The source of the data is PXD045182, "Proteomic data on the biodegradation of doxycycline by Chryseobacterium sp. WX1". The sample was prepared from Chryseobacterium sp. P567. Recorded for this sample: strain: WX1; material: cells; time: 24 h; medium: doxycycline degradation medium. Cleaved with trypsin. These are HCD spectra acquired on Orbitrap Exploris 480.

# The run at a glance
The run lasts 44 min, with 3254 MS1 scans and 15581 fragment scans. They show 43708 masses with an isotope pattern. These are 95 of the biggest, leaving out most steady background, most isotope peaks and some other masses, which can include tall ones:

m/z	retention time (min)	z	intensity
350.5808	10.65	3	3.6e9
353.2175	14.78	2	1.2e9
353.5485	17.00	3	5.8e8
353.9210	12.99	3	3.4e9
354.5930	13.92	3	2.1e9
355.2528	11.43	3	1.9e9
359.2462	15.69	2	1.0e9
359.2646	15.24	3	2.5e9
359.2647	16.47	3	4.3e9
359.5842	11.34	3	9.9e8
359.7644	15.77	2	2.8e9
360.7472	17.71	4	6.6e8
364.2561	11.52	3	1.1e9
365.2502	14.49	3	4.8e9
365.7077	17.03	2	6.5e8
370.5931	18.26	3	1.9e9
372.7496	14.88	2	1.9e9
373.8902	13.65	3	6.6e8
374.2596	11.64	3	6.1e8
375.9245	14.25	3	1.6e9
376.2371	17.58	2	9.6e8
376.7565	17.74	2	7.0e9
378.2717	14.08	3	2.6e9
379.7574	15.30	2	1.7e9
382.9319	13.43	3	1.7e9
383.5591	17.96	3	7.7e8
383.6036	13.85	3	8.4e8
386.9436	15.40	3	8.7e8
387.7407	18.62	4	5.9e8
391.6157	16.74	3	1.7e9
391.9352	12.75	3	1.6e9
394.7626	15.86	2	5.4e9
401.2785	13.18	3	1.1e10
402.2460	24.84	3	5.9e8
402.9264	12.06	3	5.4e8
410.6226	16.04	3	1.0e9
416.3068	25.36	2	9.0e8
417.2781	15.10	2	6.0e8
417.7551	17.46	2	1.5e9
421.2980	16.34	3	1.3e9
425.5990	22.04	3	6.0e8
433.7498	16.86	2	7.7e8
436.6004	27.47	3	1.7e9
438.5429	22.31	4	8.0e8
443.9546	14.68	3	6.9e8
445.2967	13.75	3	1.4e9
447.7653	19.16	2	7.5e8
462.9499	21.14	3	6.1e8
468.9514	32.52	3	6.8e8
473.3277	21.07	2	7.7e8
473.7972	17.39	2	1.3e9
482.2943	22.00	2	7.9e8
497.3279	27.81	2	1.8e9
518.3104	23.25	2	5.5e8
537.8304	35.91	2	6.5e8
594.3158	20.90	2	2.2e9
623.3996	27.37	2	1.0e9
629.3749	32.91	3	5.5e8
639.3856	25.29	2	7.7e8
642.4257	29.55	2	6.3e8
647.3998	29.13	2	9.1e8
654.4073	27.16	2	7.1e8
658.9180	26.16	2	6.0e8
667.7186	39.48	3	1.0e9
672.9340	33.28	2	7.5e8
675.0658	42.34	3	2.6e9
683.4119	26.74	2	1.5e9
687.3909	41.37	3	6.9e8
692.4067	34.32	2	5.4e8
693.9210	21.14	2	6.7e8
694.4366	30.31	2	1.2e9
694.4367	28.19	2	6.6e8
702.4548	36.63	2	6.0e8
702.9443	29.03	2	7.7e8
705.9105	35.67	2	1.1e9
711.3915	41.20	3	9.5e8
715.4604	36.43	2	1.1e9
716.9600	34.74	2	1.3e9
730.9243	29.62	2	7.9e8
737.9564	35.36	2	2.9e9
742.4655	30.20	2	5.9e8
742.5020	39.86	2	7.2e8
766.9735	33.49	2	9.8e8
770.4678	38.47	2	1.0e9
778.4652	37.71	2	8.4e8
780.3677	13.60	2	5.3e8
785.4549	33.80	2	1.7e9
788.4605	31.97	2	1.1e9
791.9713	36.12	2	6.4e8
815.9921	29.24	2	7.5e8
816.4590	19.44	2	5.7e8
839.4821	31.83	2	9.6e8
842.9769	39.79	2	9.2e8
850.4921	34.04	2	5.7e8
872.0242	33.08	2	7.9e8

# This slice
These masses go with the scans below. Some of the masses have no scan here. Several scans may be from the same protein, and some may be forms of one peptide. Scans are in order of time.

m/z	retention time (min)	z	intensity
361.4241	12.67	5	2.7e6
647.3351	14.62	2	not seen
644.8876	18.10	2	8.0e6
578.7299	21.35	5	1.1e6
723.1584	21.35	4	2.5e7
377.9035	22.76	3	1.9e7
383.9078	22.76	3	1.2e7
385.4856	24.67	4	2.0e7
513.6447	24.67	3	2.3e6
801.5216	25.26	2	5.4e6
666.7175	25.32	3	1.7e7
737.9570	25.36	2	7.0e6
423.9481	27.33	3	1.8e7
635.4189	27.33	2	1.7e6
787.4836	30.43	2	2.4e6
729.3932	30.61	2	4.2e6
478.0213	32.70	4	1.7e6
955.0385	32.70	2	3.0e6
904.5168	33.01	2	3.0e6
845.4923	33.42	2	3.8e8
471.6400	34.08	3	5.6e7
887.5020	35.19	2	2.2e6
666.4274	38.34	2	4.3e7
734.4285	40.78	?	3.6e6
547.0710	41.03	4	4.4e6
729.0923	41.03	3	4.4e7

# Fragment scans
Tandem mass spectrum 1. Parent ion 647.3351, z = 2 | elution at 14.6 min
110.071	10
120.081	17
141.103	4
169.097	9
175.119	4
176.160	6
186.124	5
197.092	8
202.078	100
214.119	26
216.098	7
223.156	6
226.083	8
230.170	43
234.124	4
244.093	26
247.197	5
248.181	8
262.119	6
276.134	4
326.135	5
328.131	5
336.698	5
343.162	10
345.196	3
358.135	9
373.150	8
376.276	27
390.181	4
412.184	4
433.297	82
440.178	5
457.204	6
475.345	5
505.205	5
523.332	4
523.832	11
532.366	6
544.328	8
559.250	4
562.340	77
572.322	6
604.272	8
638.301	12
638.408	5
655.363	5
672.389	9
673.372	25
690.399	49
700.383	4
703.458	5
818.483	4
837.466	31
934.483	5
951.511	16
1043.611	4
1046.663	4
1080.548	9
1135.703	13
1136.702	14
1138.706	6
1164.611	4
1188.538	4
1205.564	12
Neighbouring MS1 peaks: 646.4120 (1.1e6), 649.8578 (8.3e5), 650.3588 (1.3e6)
Peak assignments: 376.28 (y1); 433.30 (y2); 562.34 (y3); 690.40 (y4); 837.47 (y5); 951.51 (y6); 1080.55 (y7); 214.12 (b2); 343.16 (b3); 457.20 (b4); 604.27 (b5); 544.33 (y3-H2O); 672.39 (y4-H2O); 673.37 (y4-NH3); 336.70 (y4-H2O^2); 934.48 (y6-NH3); 197.09 (b2-NH3); 326.14 (b3-NH3); 440.18 (b4-NH3); 186.12 (a2); 216.10 (NE-CO internal); 226.08 (NE-H2O internal); 234.12 (NF-CO internal); 244.09 (NE internal); 262.12 (NF internal); 276.13 (FQ internal); 358.14 (NEN internal); 505.21 (NENF internal); 120.08 (imm(F)); 230.17 (whole tag)
Possible sequences:
- VNENFQEGK[TMT6plex] (confidence 99%)
Protein: Gliding motility protein (AOB46_09065, A0A0N0IWM2, Chryseobacterium indologenes)

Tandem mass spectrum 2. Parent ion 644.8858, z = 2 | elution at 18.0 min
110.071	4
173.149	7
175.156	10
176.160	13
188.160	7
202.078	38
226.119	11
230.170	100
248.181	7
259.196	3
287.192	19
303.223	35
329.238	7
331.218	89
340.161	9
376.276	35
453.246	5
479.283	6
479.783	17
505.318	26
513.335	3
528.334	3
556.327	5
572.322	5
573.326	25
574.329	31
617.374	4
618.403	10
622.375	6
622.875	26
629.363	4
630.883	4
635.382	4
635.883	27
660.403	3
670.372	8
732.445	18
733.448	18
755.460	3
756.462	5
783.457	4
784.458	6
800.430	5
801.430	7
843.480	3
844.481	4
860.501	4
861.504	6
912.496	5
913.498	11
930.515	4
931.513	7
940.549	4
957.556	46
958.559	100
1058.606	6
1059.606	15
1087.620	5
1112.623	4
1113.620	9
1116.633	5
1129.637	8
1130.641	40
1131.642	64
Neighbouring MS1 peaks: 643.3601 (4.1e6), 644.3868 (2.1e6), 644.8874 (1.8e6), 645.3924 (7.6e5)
Peak assignments: 376.28 (y1); 505.32 (y2); 618.40 (y3); 732.45 (y4); 860.50 (y5); 957.56 (y6); 479.28 (y6^2); 331.22 (b1); 556.33 (b3); 670.37 (b4); 783.46 (b5); 912.50 (b6); 843.48 (y5-NH3); 303.22 (a1); 528.33 (a3); 755.46 (a5); 635.38 (p-H2O^2); 340.16 (PQN internal); 453.25 (PQNI internal); 230.17 (whole tag); 479.78 (y6^2 13C); 635.88 (p-H2O^2 13C); 733.45 (y4 13C); 756.46 (a5 13C); 784.46 (b5 13C); 844.48 (y5-NH3 13C); 861.50 (y5 13C); 913.50 (b6 13C); 958.56 (y6 13C)
Possible sequences:
- [TMT6plex]-TPQNIEK[TMT6plex] with an M+1 precursor (confidence 99%)
Protein: PASTA domain-containing protein (EU348_19605, A0A411DSC3, Chryseobacterium indologenes)

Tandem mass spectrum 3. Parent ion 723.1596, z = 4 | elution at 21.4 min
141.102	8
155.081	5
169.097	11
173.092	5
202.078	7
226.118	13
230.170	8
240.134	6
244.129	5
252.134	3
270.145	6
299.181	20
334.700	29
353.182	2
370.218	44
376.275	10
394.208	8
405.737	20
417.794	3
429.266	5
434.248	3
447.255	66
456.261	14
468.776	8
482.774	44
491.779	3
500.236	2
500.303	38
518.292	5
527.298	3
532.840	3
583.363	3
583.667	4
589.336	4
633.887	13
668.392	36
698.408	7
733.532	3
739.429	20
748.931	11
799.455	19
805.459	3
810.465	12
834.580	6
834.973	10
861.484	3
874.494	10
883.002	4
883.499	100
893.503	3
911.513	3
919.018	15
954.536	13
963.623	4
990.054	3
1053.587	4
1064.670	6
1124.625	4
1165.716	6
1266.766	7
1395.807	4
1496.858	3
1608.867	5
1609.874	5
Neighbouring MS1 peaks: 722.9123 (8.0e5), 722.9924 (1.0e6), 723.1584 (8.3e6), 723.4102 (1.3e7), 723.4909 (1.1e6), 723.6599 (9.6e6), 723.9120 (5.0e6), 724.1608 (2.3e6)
Peak assignments: 376.28 (y1); 733.53 (y2); 834.58 (y3); 417.79 (y3^2); 963.62 (y4); 1064.67 (y5); 532.84 (y5^2); 1165.72 (y6); 583.36 (y6^2); 1266.77 (y7); 633.89 (y7^2); 1395.81 (y8); 698.41 (y8^2); 1496.86 (y9); 748.93 (y9^2); 799.46 (y10^2); 834.97 (y11^2); 883.50 (y12^2); 589.34 (y12^3); 919.02 (y13^2); 954.54 (y14^2); 990.05 (y15^2); 429.27 (b3); 500.30 (b4); 668.39 (b6); 739.43 (b7); 810.47 (b8); 911.51 (b9); 1053.59 (b11); 1124.63 (b12); 874.49 (y12-H2O^2); 893.50 (b9-H2O); 141.10 (AP-CO internal); 155.08 (AT-H2O internal); 169.10 (AP internal); 173.09 (AT internal); 226.12 (AAT-H2O internal); 240.13 (AAP internal); 244.13 (AAT internal); 252.13 (PAT-H2O internal); 270.15 (PAT internal); 500.24 (PATTE internal); 230.17 (whole tag)
Possible sequences:
- [TMT6plex]-GAAAPAAATAAAPATTETTTETK[TMT6plex]K[TMT6plex] (confidence 99%)
Protein: Cytochrome c (EU348_18240, A0A411DRL5, Chryseobacterium indologenes)

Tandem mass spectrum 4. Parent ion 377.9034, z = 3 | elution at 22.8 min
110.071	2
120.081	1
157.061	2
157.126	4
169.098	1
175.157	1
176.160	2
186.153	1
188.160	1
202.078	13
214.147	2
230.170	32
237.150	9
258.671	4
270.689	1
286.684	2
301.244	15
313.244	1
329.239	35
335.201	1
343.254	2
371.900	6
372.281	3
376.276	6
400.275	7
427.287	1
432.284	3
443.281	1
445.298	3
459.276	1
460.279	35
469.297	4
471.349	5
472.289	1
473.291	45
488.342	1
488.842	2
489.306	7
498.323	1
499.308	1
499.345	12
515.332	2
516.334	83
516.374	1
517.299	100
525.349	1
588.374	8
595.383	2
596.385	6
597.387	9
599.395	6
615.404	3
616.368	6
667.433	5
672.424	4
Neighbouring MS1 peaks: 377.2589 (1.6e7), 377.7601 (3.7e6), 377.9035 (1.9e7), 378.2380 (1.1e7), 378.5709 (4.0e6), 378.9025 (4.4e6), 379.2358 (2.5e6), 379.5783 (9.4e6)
Peak assignments: 376.28 (y1); 445.30 (y2); 516.33 (y3); 258.67 (y3^2); 615.40 (y4); 672.42 (y5); 329.24 (b1); 460.28 (b2); 517.30 (b3); 616.37 (b4); 427.29 (y2-H2O); 214.15 (y2-H2O^2); 498.32 (y3-H2O); 499.31 (y3-NH3); 597.39 (y4-H2O); 301.24 (a1); 432.28 (a2); 489.31 (a3); 588.37 (a4); 371.90 (p-H2O^3); 230.17 (whole tag)
Possible sequences:
- [TMT6plex]-VMGVAS[Dehydrated]K[TMT6plex] (confidence 90%)
Protein: GatB/YqeY domain-containing protein (EU348_19545, A0A411DSA0, Chryseobacterium indologenes)

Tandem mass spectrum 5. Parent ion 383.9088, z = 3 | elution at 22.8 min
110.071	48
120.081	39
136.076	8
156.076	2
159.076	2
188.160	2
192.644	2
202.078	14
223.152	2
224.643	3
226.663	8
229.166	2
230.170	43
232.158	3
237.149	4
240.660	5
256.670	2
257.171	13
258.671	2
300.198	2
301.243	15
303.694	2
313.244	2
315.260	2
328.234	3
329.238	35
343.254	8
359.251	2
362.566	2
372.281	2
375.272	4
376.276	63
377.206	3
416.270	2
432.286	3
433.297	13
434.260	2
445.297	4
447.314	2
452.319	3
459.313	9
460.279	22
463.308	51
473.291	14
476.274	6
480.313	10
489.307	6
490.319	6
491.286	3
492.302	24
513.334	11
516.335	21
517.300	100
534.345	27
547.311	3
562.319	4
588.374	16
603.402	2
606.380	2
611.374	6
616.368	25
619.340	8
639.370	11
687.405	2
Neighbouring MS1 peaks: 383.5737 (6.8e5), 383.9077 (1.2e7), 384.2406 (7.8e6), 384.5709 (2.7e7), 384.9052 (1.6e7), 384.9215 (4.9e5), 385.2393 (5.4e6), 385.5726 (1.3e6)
Compared with scan 4, the neutral mass is about 18.02 Da heavier. The peaks in common include scan 4's b1, b2, b3, b4 and y1. Shifted by that mass: scan 4's y2 to 463.31, y3 to 534.35.
Peak assignments: 376.28 (y1); 463.31 (y2); 232.16 (y2^2); 534.35 (y3); 329.24 (b1); 460.28 (b2); 517.30 (b3); 616.37 (b4); 687.41 (b5); 359.25 (y1-NH3); 445.30 (y2-H2O); 223.15 (y2-H2O^2); 516.34 (y3-H2O); 258.67 (y3-H2O^2); 301.24 (a1); 432.29 (a2); 489.31 (a3); 588.37 (a4); 159.08 (AS internal); 230.17 (whole tag)
Possible sequences:
- [TMT6plex]-VMGVASK[TMT6plex] (confidence 95%)
Protein: GatB/YqeY domain-containing protein (EU348_19545, A0A411DSA0, Chryseobacterium indologenes)

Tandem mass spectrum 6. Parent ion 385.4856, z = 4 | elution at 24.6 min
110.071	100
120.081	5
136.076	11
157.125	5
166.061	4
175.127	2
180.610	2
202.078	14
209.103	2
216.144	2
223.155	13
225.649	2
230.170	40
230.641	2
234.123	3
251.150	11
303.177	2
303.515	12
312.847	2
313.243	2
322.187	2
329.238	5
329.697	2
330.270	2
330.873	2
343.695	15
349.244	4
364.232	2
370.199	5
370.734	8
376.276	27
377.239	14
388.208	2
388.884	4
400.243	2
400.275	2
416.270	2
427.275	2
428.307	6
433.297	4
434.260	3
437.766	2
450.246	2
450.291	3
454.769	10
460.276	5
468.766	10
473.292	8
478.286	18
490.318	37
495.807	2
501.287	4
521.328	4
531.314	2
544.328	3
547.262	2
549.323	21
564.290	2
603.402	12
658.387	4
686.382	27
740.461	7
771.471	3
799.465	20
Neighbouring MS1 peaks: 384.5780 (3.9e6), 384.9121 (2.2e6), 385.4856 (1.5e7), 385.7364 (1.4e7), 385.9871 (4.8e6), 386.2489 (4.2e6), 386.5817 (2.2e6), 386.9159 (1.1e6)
Peak assignments: 376.28 (y1); 490.32 (y2); 603.40 (y3); 740.46 (y4); 370.73 (y4^2); 427.28 (y5^2); 495.81 (y6^2); 330.87 (y6^3); 377.24 (b1); 478.29 (b2); 549.32 (b3); 686.38 (b4); 343.70 (b4^2); 799.47 (b5); 468.77 (b6^2); 312.85 (b6^3); 473.29 (y2-NH3); 460.28 (b2-H2O); 349.24 (a1); 450.29 (a2); 521.33 (a3); 658.39 (a4); 771.47 (a5); 209.10 (AH internal); 223.16 (HI-CO internal); 251.15 (HI internal); 322.19 (AHI internal); 364.23 (IHL internal); 388.21 (HIH internal); 110.07 (imm(H)); 120.08 (imm(F)); 230.17 (whole tag)
Possible sequences:
- [TMT6plex]-FTAHIHLNK[TMT6plex] (confidence 99%)
Protein: 3-hydroxyacyl-ACP dehydratase (EU348_12895, A0A411DNS9, Chryseobacterium indologenes)

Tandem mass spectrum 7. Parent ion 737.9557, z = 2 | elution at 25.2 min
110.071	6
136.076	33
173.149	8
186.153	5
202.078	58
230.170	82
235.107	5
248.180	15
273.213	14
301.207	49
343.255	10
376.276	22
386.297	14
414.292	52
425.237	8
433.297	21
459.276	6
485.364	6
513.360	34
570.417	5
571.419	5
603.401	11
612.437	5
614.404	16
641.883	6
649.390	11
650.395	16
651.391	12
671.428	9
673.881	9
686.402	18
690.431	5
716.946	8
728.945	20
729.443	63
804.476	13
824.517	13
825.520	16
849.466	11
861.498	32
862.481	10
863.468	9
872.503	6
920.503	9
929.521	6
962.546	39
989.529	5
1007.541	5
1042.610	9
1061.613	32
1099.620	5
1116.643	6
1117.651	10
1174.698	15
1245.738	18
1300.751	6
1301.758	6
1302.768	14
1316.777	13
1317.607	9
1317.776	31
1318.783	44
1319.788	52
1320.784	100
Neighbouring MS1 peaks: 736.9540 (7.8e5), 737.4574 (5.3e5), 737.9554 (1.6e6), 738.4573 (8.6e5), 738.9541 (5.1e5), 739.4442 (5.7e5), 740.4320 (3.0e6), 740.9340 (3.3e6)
Peak assignments: 376.28 (y1); 433.30 (y2); 603.40 (y4); 690.43 (y5); 804.48 (y7); 861.50 (y8); 962.55 (y9); 1061.61 (y10); 1174.70 (y11); 301.21 (b1); 414.29 (b2); 513.36 (b3); 614.40 (b4); 671.43 (b5); 872.50 (b8); 929.52 (b9); 1042.61 (b10); 1099.62 (b11); 273.21 (a1); 386.30 (a2); 485.36 (a3); 728.95 (p-H2O^2); 729.44 (p-NH3^2); 230.17 (whole tag)
Possible sequences:
- [TMT6plex]-AIVTGGGSGLGK[TMT6plex] (confidence 99%)
Protein: Short-chain dehydrogenase (AOB46_17190, A0A0N0IUV3, Chryseobacterium indologenes)

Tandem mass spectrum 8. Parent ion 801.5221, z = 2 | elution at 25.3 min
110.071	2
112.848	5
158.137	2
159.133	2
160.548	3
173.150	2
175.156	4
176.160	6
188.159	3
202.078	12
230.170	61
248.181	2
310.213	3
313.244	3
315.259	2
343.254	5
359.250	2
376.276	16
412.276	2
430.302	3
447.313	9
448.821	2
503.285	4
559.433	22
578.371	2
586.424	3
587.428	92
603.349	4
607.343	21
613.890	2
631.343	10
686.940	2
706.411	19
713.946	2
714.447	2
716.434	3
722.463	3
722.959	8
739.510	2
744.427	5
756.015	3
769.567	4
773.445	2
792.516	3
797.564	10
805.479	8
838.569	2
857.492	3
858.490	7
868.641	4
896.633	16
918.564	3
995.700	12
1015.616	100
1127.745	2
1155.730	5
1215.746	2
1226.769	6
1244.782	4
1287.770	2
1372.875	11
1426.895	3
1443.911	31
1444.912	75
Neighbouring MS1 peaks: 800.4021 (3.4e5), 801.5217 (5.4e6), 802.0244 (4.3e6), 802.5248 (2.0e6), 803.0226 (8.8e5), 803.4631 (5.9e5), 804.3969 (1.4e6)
Peak assignments: 376.28 (y1); 447.31 (y2); 607.34 (y3); 706.41 (y4); 805.48 (y5); 918.56 (y6); 1015.62 (y7); 587.43 (b1); 797.56 (b3); 896.63 (b4); 448.82 (b4^2); 995.70 (b5); 1155.73 (b6); 578.37 (b6^2); 1226.77 (b7); 613.89 (b7^2); 359.25 (y1-NH3); 559.43 (a1); 769.57 (a3); 868.64 (a4); 792.52 (p-H2O^2); 310.21 (PLV internal); 230.17 (whole tag)
Possible sequences:
- [TMT6plex]-K[TMT6plex]PLVVC[Carbamidomethyl]AK[TMT6plex] (confidence 99%)
Protein: 3-methyl-2-oxobutanoate dehydrogenase (2-methylpropanoyl-transferring) (EU348_08400, A0A411DLE1, Chryseobacterium indologenes)

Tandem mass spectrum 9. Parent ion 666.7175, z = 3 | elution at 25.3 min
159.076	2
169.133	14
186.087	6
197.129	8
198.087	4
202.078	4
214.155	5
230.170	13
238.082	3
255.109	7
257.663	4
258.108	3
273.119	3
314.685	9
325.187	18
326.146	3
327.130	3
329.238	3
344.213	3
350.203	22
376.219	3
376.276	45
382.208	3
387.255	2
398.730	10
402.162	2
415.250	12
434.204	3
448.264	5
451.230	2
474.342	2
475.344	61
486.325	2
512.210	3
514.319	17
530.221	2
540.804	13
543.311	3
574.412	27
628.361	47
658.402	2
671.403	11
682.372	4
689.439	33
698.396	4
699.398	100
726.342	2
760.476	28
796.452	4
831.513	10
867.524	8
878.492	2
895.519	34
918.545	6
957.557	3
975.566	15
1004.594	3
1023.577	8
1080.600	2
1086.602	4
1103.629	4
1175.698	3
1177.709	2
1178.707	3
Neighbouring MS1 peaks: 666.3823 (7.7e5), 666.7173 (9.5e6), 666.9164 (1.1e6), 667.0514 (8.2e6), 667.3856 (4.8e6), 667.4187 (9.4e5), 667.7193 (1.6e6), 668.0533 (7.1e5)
Peak assignments: 376.28 (y1); 475.34 (y2); 574.41 (y3); 689.44 (y4); 760.48 (y5); 831.51 (y6); 918.55 (y7); 975.57 (y8); 1103.63 (y9); 344.21 (b1); 415.25 (b2); 514.32 (b3); 628.36 (b4); 699.40 (b5); 796.45 (b6); 895.52 (b7); 1023.58 (b8); 1080.60 (b9); 957.56 (y8-H2O); 1086.60 (y9-NH3); 543.31 (y9-H2O^2); 682.37 (b5-NH3); 878.49 (b7-NH3); 387.26 (a2); 486.33 (a3); 671.40 (a5); 867.52 (a7); 159.08 (SA internal); 169.13 (PV-CO internal); 186.09 (NA internal); 197.13 (PV internal); 255.11 (QGS-H2O internal); 258.11 (AAD internal); 273.12 (QGS internal); 325.19 (PVQ internal); 382.21 (VNAP internal); 230.17 (whole tag)
Possible sequences:
- [TMT6plex]-NAVNAPVQGSAADVVK[TMT6plex] (confidence 99%)
Protein: a variant or close relative of DNA polymerase I (polA, A0A411DN72, Chryseobacterium indologenes)

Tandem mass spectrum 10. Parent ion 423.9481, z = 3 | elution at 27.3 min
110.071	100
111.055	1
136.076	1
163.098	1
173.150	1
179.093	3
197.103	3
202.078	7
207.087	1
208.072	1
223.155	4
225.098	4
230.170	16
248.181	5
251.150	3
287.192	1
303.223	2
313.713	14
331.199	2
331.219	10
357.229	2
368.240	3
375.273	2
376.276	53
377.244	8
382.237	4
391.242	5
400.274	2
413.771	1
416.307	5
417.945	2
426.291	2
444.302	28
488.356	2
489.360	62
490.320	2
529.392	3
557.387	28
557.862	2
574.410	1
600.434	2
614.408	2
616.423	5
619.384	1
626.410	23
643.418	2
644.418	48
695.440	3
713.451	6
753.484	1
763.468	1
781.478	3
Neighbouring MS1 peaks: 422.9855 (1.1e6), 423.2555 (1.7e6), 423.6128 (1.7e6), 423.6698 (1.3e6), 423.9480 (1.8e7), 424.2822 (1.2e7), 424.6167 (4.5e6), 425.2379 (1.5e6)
Peak assignments: 376.28 (y1); 489.36 (y2); 313.71 (y3^2); 713.45 (y4); 357.23 (y4^2); 413.77 (y5^2); 331.22 (b1); 444.30 (b2); 557.39 (b3); 644.42 (b4); 781.48 (b5); 391.24 (b5^2); 695.44 (y4-H2O); 426.29 (b2-H2O); 763.47 (b5-H2O); 382.24 (b5-H2O^2); 303.22 (a1); 416.31 (a2); 529.39 (a3); 616.42 (a4); 753.48 (a5); 417.95 (p-H2O^3); 197.10 (SH-CO internal); 207.09 (SH-H2O internal); 223.16 (HL-CO internal); 225.10 (SH internal); 251.15 (HL internal); 110.07 (imm(H)); 230.17 (whole tag)
Possible sequences:
- [TMT6plex]-TILSHLK[TMT6plex] (confidence 99%)
Protein: Uncharacterized protein (EU348_14630, A0A411DPQ5, Chryseobacterium indologenes)

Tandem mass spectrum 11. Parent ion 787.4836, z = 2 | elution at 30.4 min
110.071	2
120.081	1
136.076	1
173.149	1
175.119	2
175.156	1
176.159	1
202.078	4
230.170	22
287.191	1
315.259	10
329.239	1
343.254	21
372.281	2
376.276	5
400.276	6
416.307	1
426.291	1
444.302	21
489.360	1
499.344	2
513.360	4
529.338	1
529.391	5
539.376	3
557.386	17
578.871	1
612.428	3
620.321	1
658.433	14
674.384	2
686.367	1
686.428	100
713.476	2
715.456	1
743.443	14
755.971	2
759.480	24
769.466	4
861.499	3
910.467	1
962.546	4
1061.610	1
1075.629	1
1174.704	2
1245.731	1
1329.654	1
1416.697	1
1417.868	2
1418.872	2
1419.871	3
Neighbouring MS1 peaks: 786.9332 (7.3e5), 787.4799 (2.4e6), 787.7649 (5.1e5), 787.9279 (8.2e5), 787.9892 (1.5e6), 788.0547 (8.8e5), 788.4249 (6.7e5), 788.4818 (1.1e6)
Against scan 7, the neutral mass is about 99.06 Da heavier. The peaks in common include scan 7's y1, y8, y9, y10 and y11. Moved by the same mass: that scan's b2 to 513.36 (b3 here), b3 to 612.43 (b4 here), b4 to 713.48 (b5 here).
Peak assignments: 376.28 (y1); 861.50 (y8); 962.55 (y9); 1061.61 (y10); 1174.70 (y11); 1245.73 (y12); 329.24 (b1); 400.28 (b2); 513.36 (b3); 612.43 (b4); 713.48 (b5); 372.28 (a2); 230.17 (whole tag)
Possible sequences:
- [TMT6plex]-VAIVTGGGSGLGK[TMT6plex] (confidence 90%)
Protein: Short-chain dehydrogenase (AOB46_17190, A0A0N0IUV3, Chryseobacterium indologenes)

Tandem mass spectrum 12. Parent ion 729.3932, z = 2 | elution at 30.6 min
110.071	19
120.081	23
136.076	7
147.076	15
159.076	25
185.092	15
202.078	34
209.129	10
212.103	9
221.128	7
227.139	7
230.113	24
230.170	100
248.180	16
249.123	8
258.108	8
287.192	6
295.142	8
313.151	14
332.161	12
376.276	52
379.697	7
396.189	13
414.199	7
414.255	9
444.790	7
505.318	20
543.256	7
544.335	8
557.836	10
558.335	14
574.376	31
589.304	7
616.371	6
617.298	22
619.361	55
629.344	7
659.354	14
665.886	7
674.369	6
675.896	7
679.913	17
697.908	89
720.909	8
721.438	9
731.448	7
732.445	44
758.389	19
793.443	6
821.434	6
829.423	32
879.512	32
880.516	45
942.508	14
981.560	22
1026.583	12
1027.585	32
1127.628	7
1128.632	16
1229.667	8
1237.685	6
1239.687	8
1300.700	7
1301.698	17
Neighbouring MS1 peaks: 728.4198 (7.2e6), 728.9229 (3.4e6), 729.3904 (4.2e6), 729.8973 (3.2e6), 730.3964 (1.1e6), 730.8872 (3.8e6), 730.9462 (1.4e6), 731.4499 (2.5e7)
Peak assignments: 376.28 (y1); 505.32 (y2); 619.36 (y3); 732.45 (y4); 879.51 (y5); 1026.58 (y6); 1127.63 (y7); 159.08 (b2); 230.11 (b3); 212.10 (b3-H2O); 313.15 (b4-H2O); 414.20 (b5-H2O); 396.19 (TFF internal); 120.08 (imm(F)); 230.17 (whole tag)
Possible sequences:
- TGATTFFINEK[TMT6plex] (confidence 99%)
Protein: Methionyl-tRNA formyltransferase (fmt, A0A411DK59, Chryseobacterium indologenes)

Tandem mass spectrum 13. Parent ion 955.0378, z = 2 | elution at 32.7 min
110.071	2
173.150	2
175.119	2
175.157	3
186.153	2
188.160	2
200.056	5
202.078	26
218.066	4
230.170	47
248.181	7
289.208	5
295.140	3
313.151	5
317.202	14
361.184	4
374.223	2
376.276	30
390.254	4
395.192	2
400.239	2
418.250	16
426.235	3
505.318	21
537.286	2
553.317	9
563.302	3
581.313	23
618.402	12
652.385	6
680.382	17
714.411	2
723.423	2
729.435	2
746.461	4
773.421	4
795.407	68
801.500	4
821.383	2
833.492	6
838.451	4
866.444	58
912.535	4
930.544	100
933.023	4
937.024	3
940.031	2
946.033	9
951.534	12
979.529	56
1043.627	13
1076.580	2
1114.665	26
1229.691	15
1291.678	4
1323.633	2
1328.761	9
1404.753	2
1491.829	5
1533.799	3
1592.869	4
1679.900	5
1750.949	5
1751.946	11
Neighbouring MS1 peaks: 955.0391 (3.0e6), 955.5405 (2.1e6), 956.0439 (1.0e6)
Peak assignments: 376.28 (y1); 505.32 (y2); 618.40 (y3); 746.46 (y4); 833.49 (y5); 930.54 (y6); 1043.63 (y7); 1114.67 (y8); 1229.69 (y9); 1328.76 (y10); 1491.83 (y11); 1592.87 (y12); 317.20 (b1); 418.25 (b2); 581.31 (b3); 680.38 (b4); 795.41 (b5); 866.44 (b6); 979.53 (b7); 1076.58 (b8); 1291.68 (b10); 1404.75 (b11); 1533.80 (b12); 729.44 (y4-NH3); 912.54 (y6-H2O); 400.24 (b2-H2O); 563.30 (b3-H2O); 289.21 (a1); 390.25 (a2); 553.32 (a3); 652.39 (a4); 838.45 (a6); 951.53 (a7); 946.03 (p-H2O^2); 295.14 (PSQ-H2O internal); 313.15 (PSQ internal); 426.24 (LPSQ internal); 230.17 (whole tag)
Possible sequences:
- [TMT6plex]-STYVDALPSQIEK[TMT6plex] (confidence 99%)
Protein: DNA polymerase I (polA, A0A411DN72, Chryseobacterium indologenes)

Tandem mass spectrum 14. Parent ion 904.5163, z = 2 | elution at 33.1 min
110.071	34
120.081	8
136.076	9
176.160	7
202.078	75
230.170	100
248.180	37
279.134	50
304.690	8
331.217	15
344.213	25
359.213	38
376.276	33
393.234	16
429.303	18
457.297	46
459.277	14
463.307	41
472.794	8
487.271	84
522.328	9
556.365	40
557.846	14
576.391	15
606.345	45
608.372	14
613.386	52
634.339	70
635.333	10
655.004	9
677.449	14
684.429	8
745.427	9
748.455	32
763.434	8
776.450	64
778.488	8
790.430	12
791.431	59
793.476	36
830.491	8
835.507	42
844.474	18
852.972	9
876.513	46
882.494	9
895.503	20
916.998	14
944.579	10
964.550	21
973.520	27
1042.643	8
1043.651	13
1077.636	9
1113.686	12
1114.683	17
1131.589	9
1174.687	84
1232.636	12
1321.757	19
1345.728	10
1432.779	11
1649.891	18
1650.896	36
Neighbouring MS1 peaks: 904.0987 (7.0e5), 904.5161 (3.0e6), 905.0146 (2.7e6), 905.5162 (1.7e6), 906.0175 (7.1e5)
Peak assignments: 376.28 (y1); 463.31 (y2); 576.39 (y3); 778.49 (y5); 835.51 (y6); 964.55 (y7); 1077.64 (y8); 1174.69 (y9); 1321.76 (y10); 359.21 (b1); 487.27 (b2); 634.34 (b3); 844.47 (b5); 973.52 (b6); 1131.59 (b8); 1232.64 (b9); 1345.73 (b10); 331.22 (a1); 459.28 (a2); 606.35 (a3); 895.50 (p-H2O^2); 120.08 (imm(F)); 230.17 (whole tag)
Possible sequences:
- [TMT6plex]-EQFPLEGTTISK[TMT6plex] (confidence 99%)
Protein: PASTA domain-containing protein (EU348_19605, A0A411DSC3, Chryseobacterium indologenes)

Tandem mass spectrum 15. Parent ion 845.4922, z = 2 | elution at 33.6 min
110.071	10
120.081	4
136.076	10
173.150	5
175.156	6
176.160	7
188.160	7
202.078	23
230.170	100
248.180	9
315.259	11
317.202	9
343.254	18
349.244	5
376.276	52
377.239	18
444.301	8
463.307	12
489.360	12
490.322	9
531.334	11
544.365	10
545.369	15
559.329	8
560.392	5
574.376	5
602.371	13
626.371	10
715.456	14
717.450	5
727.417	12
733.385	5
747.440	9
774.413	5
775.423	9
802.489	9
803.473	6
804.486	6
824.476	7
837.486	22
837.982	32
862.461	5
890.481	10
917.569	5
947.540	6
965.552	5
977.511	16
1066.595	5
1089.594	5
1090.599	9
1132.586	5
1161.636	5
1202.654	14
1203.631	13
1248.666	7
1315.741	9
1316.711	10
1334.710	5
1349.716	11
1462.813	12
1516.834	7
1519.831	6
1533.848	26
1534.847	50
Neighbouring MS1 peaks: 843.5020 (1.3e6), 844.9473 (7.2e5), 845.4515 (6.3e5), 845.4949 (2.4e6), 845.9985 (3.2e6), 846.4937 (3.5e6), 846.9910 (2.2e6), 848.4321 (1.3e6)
Peak assignments: 376.28 (y1); 489.36 (y2); 560.39 (y3); 803.47 (y5); 317.20 (b1); 559.33 (b3); 774.41 (b5); 531.33 (a3); 230.17 (whole tag)
Possible sequences:
- [TMT6plex]-SLENTINEAIK[TMT6plex] (confidence 90%)
Protein: GatB/YqeY domain-containing protein (EU348_19545, A0A411DSA0, Chryseobacterium indologenes)

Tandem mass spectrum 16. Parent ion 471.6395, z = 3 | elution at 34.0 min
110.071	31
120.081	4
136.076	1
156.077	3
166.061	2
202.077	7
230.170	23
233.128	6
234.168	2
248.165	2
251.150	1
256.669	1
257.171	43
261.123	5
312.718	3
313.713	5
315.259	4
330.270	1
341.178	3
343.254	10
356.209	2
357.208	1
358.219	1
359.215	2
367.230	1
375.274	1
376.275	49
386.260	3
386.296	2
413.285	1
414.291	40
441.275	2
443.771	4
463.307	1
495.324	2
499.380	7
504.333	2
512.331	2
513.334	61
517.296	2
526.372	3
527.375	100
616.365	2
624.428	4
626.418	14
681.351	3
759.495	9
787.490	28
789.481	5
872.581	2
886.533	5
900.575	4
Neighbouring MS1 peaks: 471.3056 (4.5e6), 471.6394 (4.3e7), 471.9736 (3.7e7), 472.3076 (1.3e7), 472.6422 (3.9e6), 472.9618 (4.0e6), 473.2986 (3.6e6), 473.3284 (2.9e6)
Peak assignments: 376.28 (y1); 513.33 (y2); 257.17 (y2^2); 626.42 (y3); 313.71 (y3^2); 789.48 (y4); 886.53 (y5); 443.77 (y5^2); 343.25 (b1); 414.29 (b2); 527.38 (b3); 624.43 (b4); 787.49 (b5); 900.58 (b6); 495.32 (y2-H2O); 315.26 (a1); 386.30 (a2); 499.38 (a3); 759.50 (a5); 872.58 (a6); 233.13 (PY-CO internal); 251.15 (IH internal); 261.12 (PY internal); 110.07 (imm(H)); 136.08 (imm(Y)); 230.17 (whole tag)
Possible sequences:
- [TMT6plex]-IAIPYIHK[TMT6plex] (confidence 99%)
Protein: DNA polymerase I (polA, A0A411DN72, Chryseobacterium indologenes)

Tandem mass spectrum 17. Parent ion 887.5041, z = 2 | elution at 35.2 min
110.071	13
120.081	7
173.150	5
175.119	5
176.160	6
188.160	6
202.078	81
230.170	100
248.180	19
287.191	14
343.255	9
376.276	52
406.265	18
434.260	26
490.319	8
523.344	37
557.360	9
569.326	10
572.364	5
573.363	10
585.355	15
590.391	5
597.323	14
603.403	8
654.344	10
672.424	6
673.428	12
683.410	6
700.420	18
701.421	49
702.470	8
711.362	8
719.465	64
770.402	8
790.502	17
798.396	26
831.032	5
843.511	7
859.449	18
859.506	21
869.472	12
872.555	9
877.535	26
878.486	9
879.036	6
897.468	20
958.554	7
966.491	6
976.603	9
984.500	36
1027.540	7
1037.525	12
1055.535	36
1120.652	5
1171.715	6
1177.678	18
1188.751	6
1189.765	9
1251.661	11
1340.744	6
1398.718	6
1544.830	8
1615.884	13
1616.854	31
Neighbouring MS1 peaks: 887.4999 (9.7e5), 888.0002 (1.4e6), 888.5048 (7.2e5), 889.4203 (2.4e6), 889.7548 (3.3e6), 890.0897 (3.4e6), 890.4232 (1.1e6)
Peak assignments: 376.28 (y1); 523.34 (y2); 719.47 (y4); 790.50 (y5); 877.54 (y6); 976.60 (y7); 1120.65 (y9); 1177.68 (y10); 1340.74 (y11); 287.19 (b1); 434.26 (b2); 597.32 (b3); 654.34 (b4); 711.36 (b5); 798.40 (b6); 897.47 (b7); 984.50 (b8); 1055.54 (b9); 1251.66 (b11); 1398.72 (b12); 966.49 (b8-H2O); 1037.53 (b9-H2O); 406.27 (a2); 569.33 (a3); 770.40 (a6); 869.47 (a7); 1027.54 (a9); 120.08 (imm(F)); 230.17 (whole tag)
Possible sequences:
- [TMT6plex]-GFYGGSVSAPVFK[TMT6plex] (confidence 99%)
Protein: PASTA domain-containing protein (EU348_19605, A0A411DSC3, Chryseobacterium indologenes)

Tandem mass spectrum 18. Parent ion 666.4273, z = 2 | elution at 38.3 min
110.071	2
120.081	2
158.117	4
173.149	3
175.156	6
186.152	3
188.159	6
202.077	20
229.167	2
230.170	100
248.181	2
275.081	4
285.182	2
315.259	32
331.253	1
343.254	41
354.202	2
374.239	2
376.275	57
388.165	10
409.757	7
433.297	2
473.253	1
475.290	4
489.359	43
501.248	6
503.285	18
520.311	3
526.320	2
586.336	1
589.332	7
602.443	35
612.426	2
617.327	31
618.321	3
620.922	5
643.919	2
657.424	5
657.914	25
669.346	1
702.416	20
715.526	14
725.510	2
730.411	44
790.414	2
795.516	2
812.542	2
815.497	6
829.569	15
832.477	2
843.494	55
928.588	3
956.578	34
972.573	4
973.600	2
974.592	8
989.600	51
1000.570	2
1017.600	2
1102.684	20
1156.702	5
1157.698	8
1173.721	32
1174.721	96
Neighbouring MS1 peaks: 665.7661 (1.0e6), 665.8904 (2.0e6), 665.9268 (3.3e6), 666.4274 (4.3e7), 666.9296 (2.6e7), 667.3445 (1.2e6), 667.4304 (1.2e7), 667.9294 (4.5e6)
Peak assignments: 376.28 (y1); 489.36 (y2); 602.44 (y3); 715.53 (y4); 829.57 (y5); 989.60 (y6); 343.25 (b1); 503.29 (b2); 617.33 (b3); 730.41 (b4); 843.49 (b5); 956.58 (b6); 812.54 (y5-NH3); 972.57 (y6-NH3); 315.26 (a1); 475.29 (a2); 589.33 (a3); 702.42 (a4); 815.50 (a5); 928.59 (a6); 657.42 (p-H2O^2); 657.91 (p-NH3^2); 275.08 (C[Carbamidomethyl]N internal); 388.17 (C[Carbamidomethyl]NL internal); 501.25 (C[Carbamidomethyl]NLL internal); 230.17 (whole tag)
Possible sequences:
- [TMT6plex]-IC[Carbamidomethyl]NLLLK[TMT6plex] (confidence 99%)
Protein: Uncharacterized protein (EU348_14630, A0A411DPQ5, Chryseobacterium indologenes)

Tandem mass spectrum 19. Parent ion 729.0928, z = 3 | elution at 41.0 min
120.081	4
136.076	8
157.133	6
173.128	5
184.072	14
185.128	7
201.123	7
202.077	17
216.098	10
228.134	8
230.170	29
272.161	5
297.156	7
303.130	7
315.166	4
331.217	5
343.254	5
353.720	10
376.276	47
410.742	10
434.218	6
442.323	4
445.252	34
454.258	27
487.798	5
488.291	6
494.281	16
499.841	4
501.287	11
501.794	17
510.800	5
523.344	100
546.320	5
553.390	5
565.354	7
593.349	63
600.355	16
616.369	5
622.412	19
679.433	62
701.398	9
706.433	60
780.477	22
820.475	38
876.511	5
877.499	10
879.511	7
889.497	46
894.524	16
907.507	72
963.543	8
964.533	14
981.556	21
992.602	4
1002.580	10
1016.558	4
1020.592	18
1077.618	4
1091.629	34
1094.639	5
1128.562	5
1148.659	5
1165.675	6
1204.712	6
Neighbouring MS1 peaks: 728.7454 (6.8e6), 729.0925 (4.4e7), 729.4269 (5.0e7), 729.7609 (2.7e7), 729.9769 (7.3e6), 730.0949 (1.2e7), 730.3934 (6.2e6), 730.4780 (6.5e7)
Peak assignments: 376.28 (y1); 523.34 (y2); 622.41 (y3); 679.43 (y4); 780.48 (y5); 894.52 (y6); 981.56 (y7); 1094.64 (y8); 1165.68 (y9); 331.22 (b1); 494.28 (b2); 593.35 (b3); 706.43 (b4); 820.48 (b5); 907.51 (b6); 1020.59 (b7); 1091.63 (b8); 1204.71 (b9); 876.51 (y6-H2O); 877.50 (y6-NH3); 963.54 (y7-H2O); 964.53 (y7-NH3); 1077.62 (y8-NH3); 1148.66 (y9-NH3); 889.50 (b6-H2O); 1002.58 (b7-H2O); 565.35 (a3); 879.51 (a6); 992.60 (a7); 157.13 (IA-CO internal); 173.13 (SI-CO internal); 185.13 (IA internal); 201.12 (SI internal); 216.10 (NT internal); 228.13 (IN internal); 272.16 (SIA internal); 297.16 (INS-H2O internal); 303.13 (SNT internal); 315.17 (INS internal); 120.08 (imm(F)); 136.08 (imm(Y)); 230.17 (whole tag)
Possible sequences:
- [TMT6plex]-TYVINSIALSNTGVFK[TMT6plex] (confidence 99%)
Protein: SusE outer membrane protein domain-containing protein (EU348_09375, A0A411DLY6, Chryseobacterium indologenes)

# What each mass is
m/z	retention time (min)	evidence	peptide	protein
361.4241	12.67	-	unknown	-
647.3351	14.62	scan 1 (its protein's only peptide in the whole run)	VNENFQEGK[TMT6plex]	Gliding motility protein (A0A0N0IWM2) (rests on one peptide)
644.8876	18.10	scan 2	[TMT6plex]-TPQNIEK[TMT6plex] with an M+1 precursor	PASTA domain-containing protein (A0A411DSC3)
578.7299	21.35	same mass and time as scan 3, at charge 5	[TMT6plex]-GAAAPAAATAAAPATTETTTETK[TMT6plex]K[TMT6plex]	Cytochrome c (A0A411DRL5)
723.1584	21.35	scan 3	[TMT6plex]-GAAAPAAATAAAPATTETTTETK[TMT6plex]K[TMT6plex]	Cytochrome c (A0A411DRL5)
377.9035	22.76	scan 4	[TMT6plex]-VMGVAS[Dehydrated]K[TMT6plex]	GatB/YqeY domain-containing protein (A0A411DSA0)
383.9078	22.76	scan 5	[TMT6plex]-VMGVASK[TMT6plex]	GatB/YqeY domain-containing protein (A0A411DSA0)
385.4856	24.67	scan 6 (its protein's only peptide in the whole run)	[TMT6plex]-FTAHIHLNK[TMT6plex]	3-hydroxyacyl-ACP dehydratase (A0A411DNS9) (rests on one peptide)
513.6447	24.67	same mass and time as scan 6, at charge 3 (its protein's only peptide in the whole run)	[TMT6plex]-FTAHIHLNK[TMT6plex]	3-hydroxyacyl-ACP dehydratase (A0A411DNS9) (rests on one peptide)
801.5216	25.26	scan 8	[TMT6plex]-K[TMT6plex]PLVVC[Carbamidomethyl]AK[TMT6plex]	3-methyl-2-oxobutanoate dehydrogenase (2-methylpropanoyl-transferring) (A0A411DLE1)
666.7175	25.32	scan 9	[TMT6plex]-NAVNAPVQGSAADVVK[TMT6plex]	a variant or close relative of polA
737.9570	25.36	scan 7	[TMT6plex]-AIVTGGGSGLGK[TMT6plex]	Short-chain dehydrogenase (A0A0N0IUV3)
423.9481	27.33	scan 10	[TMT6plex]-TILSHLK[TMT6plex]	Uncharacterized protein (A0A411DPQ5)
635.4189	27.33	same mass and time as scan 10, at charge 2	[TMT6plex]-TILSHLK[TMT6plex]	Uncharacterized protein (A0A411DPQ5)
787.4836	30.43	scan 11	[TMT6plex]-VAIVTGGGSGLGK[TMT6plex]	Short-chain dehydrogenase (A0A0N0IUV3)
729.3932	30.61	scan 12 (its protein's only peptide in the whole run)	TGATTFFINEK[TMT6plex]	fmt (rests on one peptide)
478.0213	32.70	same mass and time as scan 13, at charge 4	[TMT6plex]-STYVDALPSQIEK[TMT6plex]	polA
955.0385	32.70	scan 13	[TMT6plex]-STYVDALPSQIEK[TMT6plex]	polA
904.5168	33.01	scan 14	[TMT6plex]-EQFPLEGTTISK[TMT6plex]	PASTA domain-containing protein (A0A411DSC3)
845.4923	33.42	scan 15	[TMT6plex]-SLENTINEAIK[TMT6plex]	GatB/YqeY domain-containing protein (A0A411DSA0)
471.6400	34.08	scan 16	[TMT6plex]-IAIPYIHK[TMT6plex]	polA
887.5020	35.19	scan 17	[TMT6plex]-GFYGGSVSAPVFK[TMT6plex]	PASTA domain-containing protein (A0A411DSC3)
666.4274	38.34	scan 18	[TMT6plex]-IC[Carbamidomethyl]NLLLK[TMT6plex]	Uncharacterized protein (A0A411DPQ5)
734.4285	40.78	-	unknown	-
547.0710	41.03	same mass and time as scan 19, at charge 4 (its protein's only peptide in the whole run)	[TMT6plex]-TYVINSIALSNTGVFK[TMT6plex]	SusE outer membrane protein domain-containing protein (A0A411DLY6) (rests on one peptide)
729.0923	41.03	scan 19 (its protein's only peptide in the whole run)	[TMT6plex]-TYVINSIALSNTGVFK[TMT6plex]	SusE outer membrane protein domain-containing protein (A0A411DLY6) (rests on one peptide)

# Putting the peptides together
- Scans 2, 14 and 17: 3 peptides of PASTA domain-containing protein (EU348_19605, A0A411DSC3, Chryseobacterium indologenes). These scans cover residues 555-567, 577-583 and 642-653 of its 663 residues.
- Scans 4, 5 and 15: 2 peptides of GatB/YqeY domain-containing protein (EU348_19545, A0A411DSA0, Chryseobacterium indologenes). These scans cover residues 2-12 and 122-128 of its 148 residues.
- Scans 7 and 11: 2 peptides of Short-chain dehydrogenase (AOB46_17190, A0A0N0IUV3, Chryseobacterium indologenes). These scans cover residues 18-30 of its 293 residues.
- Scans 9, 13 and 16: 3 peptides of DNA polymerase I (polA, A0A411DN72, Chryseobacterium indologenes) or of its close relatives.
- Scans 10 and 18: 2 peptides of Uncharacterized protein (EU348_14630, A0A411DPQ5, Chryseobacterium indologenes). These scans cover residues 252-258 and 891-897 of its 898 residues.